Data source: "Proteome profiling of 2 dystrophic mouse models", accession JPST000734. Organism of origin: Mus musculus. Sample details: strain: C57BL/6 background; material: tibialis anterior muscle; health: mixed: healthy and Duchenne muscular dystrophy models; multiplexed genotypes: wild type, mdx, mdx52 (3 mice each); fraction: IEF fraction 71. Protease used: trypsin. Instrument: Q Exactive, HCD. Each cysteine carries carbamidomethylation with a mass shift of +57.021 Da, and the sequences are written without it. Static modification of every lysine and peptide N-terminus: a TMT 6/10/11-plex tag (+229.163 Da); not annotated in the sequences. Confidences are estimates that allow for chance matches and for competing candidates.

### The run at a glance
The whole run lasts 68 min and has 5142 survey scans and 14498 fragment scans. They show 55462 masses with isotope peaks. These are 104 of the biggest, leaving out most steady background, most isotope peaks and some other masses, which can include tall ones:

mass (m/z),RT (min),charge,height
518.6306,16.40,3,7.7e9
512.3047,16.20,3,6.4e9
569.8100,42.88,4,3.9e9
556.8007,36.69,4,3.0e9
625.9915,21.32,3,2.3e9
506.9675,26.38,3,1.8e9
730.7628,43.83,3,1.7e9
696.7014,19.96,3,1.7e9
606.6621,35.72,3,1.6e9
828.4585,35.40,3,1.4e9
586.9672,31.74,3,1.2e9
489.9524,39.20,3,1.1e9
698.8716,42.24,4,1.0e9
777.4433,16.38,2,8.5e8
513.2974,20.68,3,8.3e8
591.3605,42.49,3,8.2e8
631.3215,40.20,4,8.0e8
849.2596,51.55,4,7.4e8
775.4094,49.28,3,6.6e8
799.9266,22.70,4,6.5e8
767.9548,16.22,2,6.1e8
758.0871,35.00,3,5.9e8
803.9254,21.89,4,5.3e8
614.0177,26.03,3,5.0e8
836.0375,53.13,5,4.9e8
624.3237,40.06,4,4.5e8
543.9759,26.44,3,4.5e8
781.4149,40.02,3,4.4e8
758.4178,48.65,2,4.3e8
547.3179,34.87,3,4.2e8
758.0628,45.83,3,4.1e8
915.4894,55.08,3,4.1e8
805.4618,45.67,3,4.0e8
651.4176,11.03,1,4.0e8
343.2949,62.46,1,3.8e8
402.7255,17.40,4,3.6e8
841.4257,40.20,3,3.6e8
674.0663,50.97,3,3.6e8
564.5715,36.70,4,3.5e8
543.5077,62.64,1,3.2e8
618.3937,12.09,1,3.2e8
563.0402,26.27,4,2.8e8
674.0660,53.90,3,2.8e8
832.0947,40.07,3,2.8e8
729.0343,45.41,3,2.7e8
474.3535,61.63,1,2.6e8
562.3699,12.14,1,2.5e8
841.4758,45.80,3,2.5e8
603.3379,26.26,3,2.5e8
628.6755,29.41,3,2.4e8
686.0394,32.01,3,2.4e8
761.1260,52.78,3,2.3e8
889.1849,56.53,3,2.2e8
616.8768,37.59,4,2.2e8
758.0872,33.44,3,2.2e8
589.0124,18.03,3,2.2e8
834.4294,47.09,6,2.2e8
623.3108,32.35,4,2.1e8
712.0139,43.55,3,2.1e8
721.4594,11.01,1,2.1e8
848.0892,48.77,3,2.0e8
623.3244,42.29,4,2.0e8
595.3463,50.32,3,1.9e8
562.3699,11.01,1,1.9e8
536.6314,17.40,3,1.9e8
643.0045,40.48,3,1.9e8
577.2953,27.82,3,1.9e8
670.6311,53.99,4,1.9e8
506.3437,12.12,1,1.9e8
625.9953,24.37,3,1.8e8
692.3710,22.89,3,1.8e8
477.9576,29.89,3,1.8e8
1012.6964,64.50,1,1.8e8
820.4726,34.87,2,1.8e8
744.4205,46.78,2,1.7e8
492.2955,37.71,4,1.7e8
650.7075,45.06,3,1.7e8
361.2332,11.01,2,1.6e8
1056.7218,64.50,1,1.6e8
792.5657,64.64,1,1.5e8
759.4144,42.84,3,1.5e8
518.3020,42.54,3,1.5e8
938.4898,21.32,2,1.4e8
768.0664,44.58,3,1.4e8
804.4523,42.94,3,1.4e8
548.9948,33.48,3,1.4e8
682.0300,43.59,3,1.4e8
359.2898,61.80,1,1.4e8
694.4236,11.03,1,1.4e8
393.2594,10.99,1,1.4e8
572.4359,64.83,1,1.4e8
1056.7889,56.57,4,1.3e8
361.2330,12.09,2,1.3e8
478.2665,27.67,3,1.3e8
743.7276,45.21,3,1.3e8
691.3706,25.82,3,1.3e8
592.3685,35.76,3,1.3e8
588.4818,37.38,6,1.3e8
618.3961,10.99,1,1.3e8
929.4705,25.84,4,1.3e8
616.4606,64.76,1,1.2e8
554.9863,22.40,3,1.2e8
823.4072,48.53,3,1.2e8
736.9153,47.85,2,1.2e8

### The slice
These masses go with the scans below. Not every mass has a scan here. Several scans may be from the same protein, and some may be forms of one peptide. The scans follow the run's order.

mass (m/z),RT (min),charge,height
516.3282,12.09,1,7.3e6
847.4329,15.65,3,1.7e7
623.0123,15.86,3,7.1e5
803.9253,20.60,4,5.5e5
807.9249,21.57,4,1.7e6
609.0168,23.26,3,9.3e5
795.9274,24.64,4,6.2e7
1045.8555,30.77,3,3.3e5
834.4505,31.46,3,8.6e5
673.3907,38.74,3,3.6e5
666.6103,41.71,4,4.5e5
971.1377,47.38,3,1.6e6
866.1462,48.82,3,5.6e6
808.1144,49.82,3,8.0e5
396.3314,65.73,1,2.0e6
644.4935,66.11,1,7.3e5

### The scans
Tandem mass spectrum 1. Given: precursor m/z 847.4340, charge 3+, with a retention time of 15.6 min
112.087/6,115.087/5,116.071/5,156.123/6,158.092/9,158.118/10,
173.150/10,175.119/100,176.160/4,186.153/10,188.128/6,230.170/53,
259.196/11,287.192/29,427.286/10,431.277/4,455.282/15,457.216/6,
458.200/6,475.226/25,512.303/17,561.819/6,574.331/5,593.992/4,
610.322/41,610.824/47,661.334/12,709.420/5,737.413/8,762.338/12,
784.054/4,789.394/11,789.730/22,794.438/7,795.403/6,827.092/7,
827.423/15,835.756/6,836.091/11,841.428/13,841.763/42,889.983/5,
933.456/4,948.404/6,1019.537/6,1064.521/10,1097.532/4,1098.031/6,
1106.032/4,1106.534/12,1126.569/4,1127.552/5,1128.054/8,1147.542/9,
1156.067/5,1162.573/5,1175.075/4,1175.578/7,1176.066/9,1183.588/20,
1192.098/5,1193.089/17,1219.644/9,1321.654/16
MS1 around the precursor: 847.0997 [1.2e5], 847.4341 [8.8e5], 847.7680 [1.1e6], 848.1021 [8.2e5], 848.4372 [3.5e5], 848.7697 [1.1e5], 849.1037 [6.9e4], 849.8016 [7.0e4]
Proposed peptide: no peptide assigned

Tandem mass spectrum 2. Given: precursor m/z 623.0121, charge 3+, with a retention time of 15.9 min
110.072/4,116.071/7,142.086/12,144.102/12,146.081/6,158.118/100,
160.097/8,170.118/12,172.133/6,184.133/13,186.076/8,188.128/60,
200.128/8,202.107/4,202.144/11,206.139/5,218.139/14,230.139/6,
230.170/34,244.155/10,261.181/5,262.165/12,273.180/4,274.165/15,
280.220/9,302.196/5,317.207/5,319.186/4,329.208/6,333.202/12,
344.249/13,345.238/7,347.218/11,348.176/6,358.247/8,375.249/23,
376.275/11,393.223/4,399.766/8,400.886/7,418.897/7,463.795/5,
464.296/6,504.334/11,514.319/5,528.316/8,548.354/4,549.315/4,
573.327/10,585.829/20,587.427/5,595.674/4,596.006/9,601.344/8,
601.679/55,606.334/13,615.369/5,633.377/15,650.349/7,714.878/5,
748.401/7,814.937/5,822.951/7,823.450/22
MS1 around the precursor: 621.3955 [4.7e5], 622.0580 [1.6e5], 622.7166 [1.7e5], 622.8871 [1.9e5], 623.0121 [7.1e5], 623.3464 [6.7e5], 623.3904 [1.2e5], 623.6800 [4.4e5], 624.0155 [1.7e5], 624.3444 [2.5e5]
Proposed peptide: KQM[Oxidation]QEDEQK
Match confidence: 90%
From: Paralemmin-1 (Palm, Q9Z0P4)
Labelled peaks:
m/z 601.679: precursor-CH4SO+++
m/z 230.170: whole tag
m/z 633.377: y3
m/z 504.334: y2
m/z 376.275: y1
m/z 244.155: y2-NH3++
m/z 358.247: b2++
m/z 748.401: y4
m/z 615.369: y3-H2O
m/z 587.427: b1

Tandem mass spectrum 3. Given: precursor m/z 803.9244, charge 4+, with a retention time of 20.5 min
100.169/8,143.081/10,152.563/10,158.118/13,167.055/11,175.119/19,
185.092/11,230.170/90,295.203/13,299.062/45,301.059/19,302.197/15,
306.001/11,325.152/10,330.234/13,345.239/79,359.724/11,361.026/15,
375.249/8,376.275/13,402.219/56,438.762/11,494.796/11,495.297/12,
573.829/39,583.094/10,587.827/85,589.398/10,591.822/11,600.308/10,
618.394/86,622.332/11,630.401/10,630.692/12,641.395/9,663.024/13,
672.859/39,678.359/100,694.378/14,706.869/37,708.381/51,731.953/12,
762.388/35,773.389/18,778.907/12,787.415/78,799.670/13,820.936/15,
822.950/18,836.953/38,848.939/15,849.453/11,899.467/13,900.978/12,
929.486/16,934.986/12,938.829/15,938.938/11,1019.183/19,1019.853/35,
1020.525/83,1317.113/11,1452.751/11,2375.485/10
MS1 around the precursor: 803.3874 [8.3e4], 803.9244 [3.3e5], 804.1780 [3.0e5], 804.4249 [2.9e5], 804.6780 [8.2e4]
Proposed peptide: GDTGAKGEP[Oxidation]GATGVQGP[Oxidation]P[Oxidation]GPAGEEGKR
Match confidence: 35%
Also possible: GDTGAKGEP[Oxidation]GATGVQGPP[Oxidation]GP[Oxidation]AGEEGKR (prob. 35%)
From: Collagen alpha-1(I) chain (Col1a1, P11087), if the peptide is right
Labelled peaks (top candidate):
m/z 678.359: y11++
m/z 230.170: whole tag
m/z 587.827: b8++
m/z 787.415: b13++
m/z 402.219: b2
m/z 708.381: b11++
m/z 672.859: b10++
m/z 836.953: b14++
m/z 706.869: y12++
m/z 762.388: y13-NH3++
m/z 175.119: y1
m/z 929.486: b16++
m/z 848.939: y15++
m/z 899.467: y16++
m/z 799.670: precursor-NH3++++
m/z 295.203: y3++
m/z 900.978: b15++
m/z 934.986: y17++
m/z 495.297: b6++ M+1
m/z 778.907: b13-NH3++
m/z 359.724: y4++
m/z 494.796: b6++
m/z 589.398: y3

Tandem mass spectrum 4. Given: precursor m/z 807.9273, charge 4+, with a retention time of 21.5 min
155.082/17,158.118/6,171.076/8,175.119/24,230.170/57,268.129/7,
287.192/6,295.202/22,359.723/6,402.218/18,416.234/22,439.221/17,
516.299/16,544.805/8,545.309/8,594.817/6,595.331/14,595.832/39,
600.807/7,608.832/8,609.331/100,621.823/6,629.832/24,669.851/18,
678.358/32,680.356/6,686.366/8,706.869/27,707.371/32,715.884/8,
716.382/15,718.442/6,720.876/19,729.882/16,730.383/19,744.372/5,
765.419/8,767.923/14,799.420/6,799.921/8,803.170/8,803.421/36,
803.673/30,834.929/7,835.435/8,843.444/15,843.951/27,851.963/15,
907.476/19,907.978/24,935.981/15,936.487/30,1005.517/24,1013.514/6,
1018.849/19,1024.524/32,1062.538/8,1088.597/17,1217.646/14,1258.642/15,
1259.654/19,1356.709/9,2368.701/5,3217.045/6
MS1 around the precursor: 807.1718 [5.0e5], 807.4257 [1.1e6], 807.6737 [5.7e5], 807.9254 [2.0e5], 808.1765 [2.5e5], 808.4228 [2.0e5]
Proposed peptide: not identified

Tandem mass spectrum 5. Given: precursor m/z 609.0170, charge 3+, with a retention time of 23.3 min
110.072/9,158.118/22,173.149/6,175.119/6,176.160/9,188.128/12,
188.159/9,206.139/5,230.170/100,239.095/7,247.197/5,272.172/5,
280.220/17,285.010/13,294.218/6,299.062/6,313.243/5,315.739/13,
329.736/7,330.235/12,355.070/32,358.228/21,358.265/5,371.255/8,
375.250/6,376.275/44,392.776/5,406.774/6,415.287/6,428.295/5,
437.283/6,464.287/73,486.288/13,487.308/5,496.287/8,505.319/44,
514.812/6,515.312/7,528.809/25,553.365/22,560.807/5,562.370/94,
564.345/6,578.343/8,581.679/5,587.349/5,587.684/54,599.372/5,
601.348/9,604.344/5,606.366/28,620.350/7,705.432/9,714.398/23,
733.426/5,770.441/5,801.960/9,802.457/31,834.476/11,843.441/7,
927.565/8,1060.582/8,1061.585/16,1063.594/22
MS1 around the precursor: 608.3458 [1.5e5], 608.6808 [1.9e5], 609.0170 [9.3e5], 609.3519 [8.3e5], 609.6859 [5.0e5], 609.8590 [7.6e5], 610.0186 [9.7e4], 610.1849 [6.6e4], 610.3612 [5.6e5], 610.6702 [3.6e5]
Proposed peptide: KAM[Oxidation]ADEVTEK
Match confidence: 99%
From: Caveolin-1 (Cav1, P49817)
Labelled peaks:
m/z 230.170: whole tag
m/z 587.684: precursor-CH4SO+++
m/z 376.275: y1
m/z 505.319: y2
m/z 606.366: y3
m/z 834.476: y5
m/z 705.432: y4
m/z 496.287: b5++
m/z 927.565: b5-CH4SO
m/z 329.736: b2++
m/z 294.218: b1++
m/z 358.265: y1-H2O
m/z 487.308: y2-H2O
m/z 560.807: b6++

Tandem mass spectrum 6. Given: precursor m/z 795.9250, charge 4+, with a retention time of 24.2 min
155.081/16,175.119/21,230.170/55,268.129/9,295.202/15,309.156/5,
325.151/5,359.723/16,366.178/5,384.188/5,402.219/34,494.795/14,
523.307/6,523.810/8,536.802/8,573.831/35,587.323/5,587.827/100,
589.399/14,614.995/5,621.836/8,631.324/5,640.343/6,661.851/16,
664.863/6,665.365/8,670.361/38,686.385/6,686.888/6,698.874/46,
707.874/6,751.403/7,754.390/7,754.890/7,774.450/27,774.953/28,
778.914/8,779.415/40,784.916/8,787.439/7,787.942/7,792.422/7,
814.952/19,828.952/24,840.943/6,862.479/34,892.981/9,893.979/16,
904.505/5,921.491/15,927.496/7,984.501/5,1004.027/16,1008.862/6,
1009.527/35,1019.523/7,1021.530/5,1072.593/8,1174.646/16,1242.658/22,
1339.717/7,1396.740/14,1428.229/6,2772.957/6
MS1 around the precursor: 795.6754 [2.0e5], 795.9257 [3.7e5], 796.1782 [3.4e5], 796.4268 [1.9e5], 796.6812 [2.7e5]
Proposed peptide: GDTGAKGEPGATGVQGPP[Oxidation]GPAGEEGKR
Match confidence: 75%
From: Collagen alpha-1(I) chain (Col1a1, P11087), if the peptide is right
Labelled peaks:
m/z 587.827: b8++
m/z 230.170: whole tag
m/z 698.874: y12++
m/z 779.415: b13++
m/z 670.361: y11++
m/z 402.219: b2
m/z 828.952: b14++
m/z 1242.658: y10
m/z 175.119: y1
m/z 1004.027: y19++
m/z 1174.646: b8
m/z 155.081: int. PG
m/z 661.851: y11-NH3++
m/z 359.723: y4++
m/z 921.491: b16++
m/z 295.202: y3++
m/z 589.399: y3
m/z 1396.740: y12
m/z 494.795: b6++
m/z 268.129: int. GPP[Oxidation]
m/z 892.981: b15++
m/z 1072.593: y8
m/z 536.802: y8++
m/z 621.836: y10++
m/z 665.365: b10++ M+1
m/z 523.810: b7++ M+1
m/z 1339.717: y11
m/z 754.890: y13-NH3++ M+1
m/z 754.390: y13-NH3++
m/z 523.307: b7++
m/z 840.943: y15++
m/z 664.863: b10++
m/z 904.505: y6
m/z 325.151: int. GPP[Oxidation]G
m/z 631.324: b5
m/z 384.188: int. PGATG

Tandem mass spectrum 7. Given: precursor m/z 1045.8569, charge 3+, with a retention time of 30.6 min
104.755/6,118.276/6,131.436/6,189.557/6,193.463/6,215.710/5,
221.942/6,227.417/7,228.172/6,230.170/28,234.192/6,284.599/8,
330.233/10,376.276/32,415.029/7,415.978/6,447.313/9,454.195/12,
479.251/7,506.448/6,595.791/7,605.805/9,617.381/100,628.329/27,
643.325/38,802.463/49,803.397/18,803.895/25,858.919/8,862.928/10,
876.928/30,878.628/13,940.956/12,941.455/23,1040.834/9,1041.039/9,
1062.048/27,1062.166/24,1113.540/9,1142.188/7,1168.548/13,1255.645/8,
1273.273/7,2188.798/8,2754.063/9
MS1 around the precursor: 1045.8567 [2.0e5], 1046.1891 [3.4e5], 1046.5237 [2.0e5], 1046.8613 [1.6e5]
Proposed peptide: GAP[Oxidation]GDRGEAGPP[Oxidation]GPAGFAGPP[Oxidation]GADGQP[Oxidation]GAK
Match confidence: 35%
From: Collagen alpha-1(I) chain (Col1a1, P11087), if the peptide is right
Labelled peaks:
m/z 617.381: y4
m/z 802.463: y6
m/z 643.325: b5
m/z 376.276: y1
m/z 876.928: b17++
m/z 230.170: whole tag
m/z 628.329: y11++
m/z 803.895: b16++ M+1
m/z 941.455: b19++ M+1
m/z 803.397: b16++
m/z 454.195: int. PP[Oxidation]GAD
m/z 940.956: b19++
m/z 330.233: a2
m/z 605.805: b11++
m/z 447.313: y2
m/z 1113.540: b10
m/z 1255.645: y11

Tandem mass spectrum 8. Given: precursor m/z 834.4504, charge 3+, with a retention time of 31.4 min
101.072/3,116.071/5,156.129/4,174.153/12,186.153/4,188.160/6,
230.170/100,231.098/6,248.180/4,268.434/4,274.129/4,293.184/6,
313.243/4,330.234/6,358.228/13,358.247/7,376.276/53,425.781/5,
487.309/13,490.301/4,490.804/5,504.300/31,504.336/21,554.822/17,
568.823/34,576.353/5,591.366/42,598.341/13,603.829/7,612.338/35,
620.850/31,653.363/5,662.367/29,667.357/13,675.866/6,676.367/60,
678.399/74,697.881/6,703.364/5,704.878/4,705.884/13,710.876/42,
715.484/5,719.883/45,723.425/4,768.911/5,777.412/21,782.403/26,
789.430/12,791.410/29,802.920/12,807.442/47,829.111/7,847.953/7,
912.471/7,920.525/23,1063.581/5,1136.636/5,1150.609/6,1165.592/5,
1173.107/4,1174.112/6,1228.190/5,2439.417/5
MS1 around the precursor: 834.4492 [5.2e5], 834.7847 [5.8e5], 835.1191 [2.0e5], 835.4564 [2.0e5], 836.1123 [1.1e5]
Proposed peptide: QKYEESQSE[Methyl]LESSQK
Match confidence: 90%
From: Myosin-7 (Myh7, Q91Z83) (or a close relative)
Labelled peaks:
m/z 230.170: whole tag
m/z 678.399: y4
m/z 676.367: b7++
m/z 376.276: y1
m/z 807.442: y5
m/z 719.883: b8++
m/z 591.366: y3
m/z 710.876: b8-H2O++
m/z 612.338: b6++
m/z 568.823: b5++
m/z 504.300: b4++
m/z 791.410: b9++
m/z 782.403: b9-H2O++
m/z 920.525: y6
m/z 504.336: y2
m/z 667.357: b7-H2O++
m/z 358.228: b1
m/z 487.309: y2-NH3
m/z 789.430: y5-H2O
m/z 912.471: b11++
m/z 358.247: b2++
m/z 847.953: b10++
m/z 603.829: b6-NH3++
m/z 231.098: int. SE[Methyl]
m/z 330.234: a1
m/z 1150.609: y8
m/z 715.484: b2
m/z 1063.581: y7
m/z 1136.636: b5
m/z 101.072: immonium Q

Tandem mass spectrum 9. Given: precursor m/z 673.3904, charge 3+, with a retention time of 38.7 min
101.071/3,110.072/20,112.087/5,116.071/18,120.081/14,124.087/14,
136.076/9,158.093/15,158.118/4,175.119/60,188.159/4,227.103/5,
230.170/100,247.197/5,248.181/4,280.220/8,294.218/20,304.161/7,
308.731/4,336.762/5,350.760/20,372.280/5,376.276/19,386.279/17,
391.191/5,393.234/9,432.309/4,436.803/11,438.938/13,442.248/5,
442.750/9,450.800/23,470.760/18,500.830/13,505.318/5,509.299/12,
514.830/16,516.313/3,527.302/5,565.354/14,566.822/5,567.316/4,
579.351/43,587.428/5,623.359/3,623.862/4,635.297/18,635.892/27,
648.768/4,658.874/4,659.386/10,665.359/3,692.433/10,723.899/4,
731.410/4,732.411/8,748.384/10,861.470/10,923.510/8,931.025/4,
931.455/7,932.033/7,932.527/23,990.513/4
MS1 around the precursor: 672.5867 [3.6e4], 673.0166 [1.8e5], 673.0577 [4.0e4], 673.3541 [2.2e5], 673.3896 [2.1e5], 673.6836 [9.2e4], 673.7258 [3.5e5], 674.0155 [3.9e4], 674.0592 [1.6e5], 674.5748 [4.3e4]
Proposed peptide: KLAEQELIE[Methyl]TSER
Match confidence: 85%
From: Myosin-7 (Myh7, Q91Z83) (or a close relative)
Labelled peaks:
m/z 230.170: whole tag
m/z 175.119: y1
m/z 579.351: b6++
m/z 635.892: b7++
m/z 450.800: b4++
m/z 350.760: b2++
m/z 294.218: b1++
m/z 635.297: y5
m/z 386.279: b3++
m/z 514.830: b5++
m/z 158.093: y1-NH3
m/z 861.470: y7
m/z 692.433: b8++
m/z 748.384: y6
m/z 304.161: y2
m/z 391.191: y3
m/z 587.428: b1
m/z 112.087: immonium R-NH3
m/z 990.513: y8
m/z 101.071: immonium Q

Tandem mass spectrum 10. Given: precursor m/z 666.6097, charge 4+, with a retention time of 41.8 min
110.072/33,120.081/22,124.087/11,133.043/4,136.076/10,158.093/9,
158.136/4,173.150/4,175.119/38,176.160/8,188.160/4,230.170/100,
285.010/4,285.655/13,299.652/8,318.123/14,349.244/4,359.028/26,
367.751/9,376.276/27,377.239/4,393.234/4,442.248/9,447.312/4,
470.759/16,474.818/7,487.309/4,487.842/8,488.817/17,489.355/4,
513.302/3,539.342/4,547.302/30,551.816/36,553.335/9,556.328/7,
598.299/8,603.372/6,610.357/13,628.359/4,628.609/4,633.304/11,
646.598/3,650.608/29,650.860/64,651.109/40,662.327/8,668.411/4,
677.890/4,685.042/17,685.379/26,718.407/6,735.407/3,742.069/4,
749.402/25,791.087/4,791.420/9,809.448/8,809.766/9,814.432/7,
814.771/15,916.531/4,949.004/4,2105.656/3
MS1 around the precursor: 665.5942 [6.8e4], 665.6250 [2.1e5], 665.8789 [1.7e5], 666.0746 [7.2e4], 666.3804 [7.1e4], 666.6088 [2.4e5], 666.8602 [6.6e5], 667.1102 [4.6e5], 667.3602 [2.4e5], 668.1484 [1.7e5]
Proposed peptide: FKLEENYDM[Oxidation]KDVLCR
Match confidence: 99%
From: NK13 (Serpinb6b, O08804)
Labelled peaks:
m/z 230.170: whole tag
m/z 650.860: precursor-CH4SO++++ M+1
m/z 651.109: precursor-CH4SO++++ M+2
m/z 175.119: y1
m/z 547.302: y4
m/z 650.608: precursor-CH4SO++++
m/z 749.402: b8++
m/z 120.081: immonium F
m/z 488.817: b4++
m/z 318.123: y2-NH3
m/z 610.357: b6++
m/z 136.076: immonium Y
m/z 158.093: y1-NH3
m/z 367.751: b2++
m/z 553.335: b5++
m/z 662.327: y5
m/z 349.244: a1
m/z 377.239: b1
m/z 133.043: immonium C(cam)

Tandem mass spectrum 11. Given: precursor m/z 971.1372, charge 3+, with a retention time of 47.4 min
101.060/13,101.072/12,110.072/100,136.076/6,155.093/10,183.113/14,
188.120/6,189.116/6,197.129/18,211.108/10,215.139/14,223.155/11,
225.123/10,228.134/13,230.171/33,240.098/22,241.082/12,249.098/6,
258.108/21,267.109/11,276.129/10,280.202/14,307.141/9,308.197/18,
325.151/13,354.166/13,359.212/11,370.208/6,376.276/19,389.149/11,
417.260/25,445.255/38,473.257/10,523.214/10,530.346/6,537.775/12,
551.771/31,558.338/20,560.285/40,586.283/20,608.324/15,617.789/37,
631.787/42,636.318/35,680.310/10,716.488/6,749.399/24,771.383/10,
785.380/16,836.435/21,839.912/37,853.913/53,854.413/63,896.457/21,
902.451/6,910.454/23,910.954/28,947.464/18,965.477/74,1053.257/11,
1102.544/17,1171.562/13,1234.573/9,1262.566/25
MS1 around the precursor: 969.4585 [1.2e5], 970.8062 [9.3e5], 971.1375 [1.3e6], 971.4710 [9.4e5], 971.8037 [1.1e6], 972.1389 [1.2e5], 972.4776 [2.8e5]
Proposed peptide: ENYLSEHCPPLHIP[Oxidation]GSMSEVQEL
Match confidence: 65%
Also possible: ENYLSEHCPPLHIPGSM[Oxidation]SEVQEL (prob. 25%)
From: Troponin I, fast skeletal muscle (Tnni2, P13412)
Labelled peaks (top candidate):
m/z 110.072: immonium H
m/z 965.477: b6
m/z 854.413: b12++ M+1
m/z 853.913: b12++
m/z 631.787: b8++
m/z 445.255: int. PPLH
m/z 636.318: b3
m/z 230.171: whole tag
m/z 551.771: b7++
m/z 910.954: b13++ M+1
m/z 1262.566: b8
m/z 749.399: b4
m/z 910.454: b13++
m/z 240.098: int. QE-H2O
m/z 258.108: int. QE
m/z 836.435: b5
m/z 558.338: int. PPLHI
m/z 947.464: b6-H2O
m/z 308.197: int. PPL
m/z 1102.544: b7
m/z 785.380: b11++
m/z 608.324: a3
m/z 228.134: int. VQ
m/z 101.072: immonium Q
m/z 267.109: int. EH
m/z 359.212: b1
m/z 389.149: int. P[Oxidation]GSM
m/z 473.257: b2
m/z 680.310: b9++
m/z 1234.573: a8
m/z 136.076: immonium Y
m/z 249.098: int. EH-H2O

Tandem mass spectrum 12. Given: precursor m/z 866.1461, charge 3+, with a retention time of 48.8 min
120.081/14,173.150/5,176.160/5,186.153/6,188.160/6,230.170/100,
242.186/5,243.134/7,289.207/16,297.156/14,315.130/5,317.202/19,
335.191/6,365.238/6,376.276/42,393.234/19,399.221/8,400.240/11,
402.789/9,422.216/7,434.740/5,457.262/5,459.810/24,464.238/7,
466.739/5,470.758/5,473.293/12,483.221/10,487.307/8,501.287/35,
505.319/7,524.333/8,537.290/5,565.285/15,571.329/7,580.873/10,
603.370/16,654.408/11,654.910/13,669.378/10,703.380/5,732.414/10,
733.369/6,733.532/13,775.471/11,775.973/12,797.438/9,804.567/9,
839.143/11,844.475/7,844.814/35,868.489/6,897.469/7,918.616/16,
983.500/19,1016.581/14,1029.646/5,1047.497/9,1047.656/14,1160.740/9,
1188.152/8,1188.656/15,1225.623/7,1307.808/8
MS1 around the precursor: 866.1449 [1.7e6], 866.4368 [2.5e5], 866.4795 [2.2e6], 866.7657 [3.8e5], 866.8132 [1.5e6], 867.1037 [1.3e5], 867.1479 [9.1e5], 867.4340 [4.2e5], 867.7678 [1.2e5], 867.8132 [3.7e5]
Proposed peptide: SM[Oxidation]TPAQADLEFLENAKK
Match confidence: 99%
From: Protein 4.1 (Epb41, P48193)
Labelled peaks:
m/z 230.170: whole tag
m/z 376.276: y1
m/z 844.814: precursor-CH4SO+++
m/z 501.287: b3-CH4SO
m/z 459.810: y4++
m/z 317.202: b1
m/z 983.500: b8-CH4SO
m/z 289.207: a1
m/z 918.616: y4
m/z 565.285: b3
m/z 297.156: int. PAQ
m/z 1047.656: y5
m/z 1016.581: y14++
m/z 120.081: immonium F
m/z 654.910: y7++ M+1
m/z 733.532: y2
m/z 775.973: y9++ M+1
m/z 654.408: y7++
m/z 775.471: y9++
m/z 400.240: b2-CH4SO
m/z 669.378: b5-CH4SO
m/z 483.221: int. PAQAD
m/z 580.873: y6++
m/z 797.438: b6-CH4SO
m/z 402.789: y3++
m/z 1047.497: b8
m/z 804.567: y3
m/z 1160.740: y6
m/z 524.333: y5++
m/z 1307.808: y7
m/z 464.238: b2
m/z 1225.623: b10-CH4SO
m/z 733.369: b5
m/z 315.130: int. QAD
m/z 1029.646: y5-H2O
m/z 537.290: a3

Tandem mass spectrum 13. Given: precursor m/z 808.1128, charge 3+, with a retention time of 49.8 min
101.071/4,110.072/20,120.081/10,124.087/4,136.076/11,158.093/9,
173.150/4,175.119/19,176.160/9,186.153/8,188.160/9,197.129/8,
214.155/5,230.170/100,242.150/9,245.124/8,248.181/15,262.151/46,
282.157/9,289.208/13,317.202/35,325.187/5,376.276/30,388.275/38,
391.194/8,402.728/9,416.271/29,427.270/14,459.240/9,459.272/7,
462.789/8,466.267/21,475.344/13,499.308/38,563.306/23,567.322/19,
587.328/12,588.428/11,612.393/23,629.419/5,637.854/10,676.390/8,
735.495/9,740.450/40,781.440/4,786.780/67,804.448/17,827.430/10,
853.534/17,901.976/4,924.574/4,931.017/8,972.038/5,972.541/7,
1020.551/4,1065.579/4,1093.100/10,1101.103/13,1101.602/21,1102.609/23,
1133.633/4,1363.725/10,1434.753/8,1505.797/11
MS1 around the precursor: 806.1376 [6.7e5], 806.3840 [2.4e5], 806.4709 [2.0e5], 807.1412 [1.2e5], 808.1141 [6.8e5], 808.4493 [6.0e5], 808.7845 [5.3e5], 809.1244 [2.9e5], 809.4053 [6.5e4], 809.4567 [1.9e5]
Proposed peptide: SVM[Oxidation]LQIAATELE[Methyl]KEESR
Match confidence: 45%
Also possible: SVM[Oxidation]LQIAATELEKE[Methyl]ESR (prob. 45%)
From: Troponin I, fast skeletal muscle (Tnni2, P13412)
Labelled peaks (top candidate):
m/z 230.170: whole tag
m/z 786.780: precursor-CH4SO+++
m/z 262.151: y2
m/z 740.450: b5-CH4SO
m/z 388.275: a2
m/z 499.308: b3-CH4SO
m/z 317.202: b1
m/z 416.271: b2
m/z 612.393: b4-CH4SO
m/z 563.306: b3
m/z 175.119: y1
m/z 567.322: y7++
m/z 853.534: b6-CH4SO
m/z 804.448: b5
m/z 289.208: a1
m/z 1505.797: y11
m/z 1363.725: y9
m/z 158.093: y1-NH3
m/z 1434.753: y10
m/z 391.194: y3
m/z 676.390: b4
m/z 245.124: y2-NH3
m/z 101.071: immonium Q
m/z 924.574: b7-CH4SO
m/z 1020.551: y6
m/z 1133.633: y7

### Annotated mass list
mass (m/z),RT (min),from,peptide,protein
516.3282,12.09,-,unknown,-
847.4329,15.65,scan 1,unknown,-
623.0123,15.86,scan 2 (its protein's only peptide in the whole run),KQM[Oxidation]QEDEQK,Palm (rests on one peptide)
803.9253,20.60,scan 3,GDTGAKGEP[Oxidation]GATGVQGP[Oxidation]P[Oxidation]GPAGEEGKR (only a guess),"Col1a1, if the peptide is right"
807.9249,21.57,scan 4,unknown,-
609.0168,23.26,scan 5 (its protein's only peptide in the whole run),KAM[Oxidation]ADEVTEK,Cav1 (rests on one peptide)
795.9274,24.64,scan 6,GDTGAKGEPGATGVQGPP[Oxidation]GPAGEEGKR (uncertain),"Col1a1, if the peptide is right"
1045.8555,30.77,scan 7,GAP[Oxidation]GDRGEAGPP[Oxidation]GPAGFAGPP[Oxidation]GADGQP[Oxidation]GAK (only a guess),"Col1a1, if the peptide is right"
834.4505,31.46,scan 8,QKYEESQSE[Methyl]LESSQK,Myh7 (or a close relative)
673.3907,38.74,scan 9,KLAEQELIE[Methyl]TSER,Myh7 (or a close relative)
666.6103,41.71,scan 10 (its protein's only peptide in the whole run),FKLEENYDM[Oxidation]KDVLCR,Serpinb6b (rests on one peptide)
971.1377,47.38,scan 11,ENYLSEHCPPLHIP[Oxidation]GSMSEVQEL (site uncertain),Tnni2
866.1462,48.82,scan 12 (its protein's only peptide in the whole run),SM[Oxidation]TPAQADLEFLENAKK,Epb41 (rests on one peptide)
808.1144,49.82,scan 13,SVM[Oxidation]LQIAATELE[Methyl]KEESR (site uncertain),Tnni2
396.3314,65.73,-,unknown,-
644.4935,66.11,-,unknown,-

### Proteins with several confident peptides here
- Scans 8 and 9: 2 peptides of Myosin-7 (Myh7, Q91Z83). These scans cover residues 1458-1472 and 1700-1712 of its 1935 residues. Each could also come from a close relative.
- Scans 11 and 13: 2 peptides of Troponin I, fast skeletal muscle (Tnni2, P13412). These scans cover residues 20-36 and 42-64 of its 182 residues.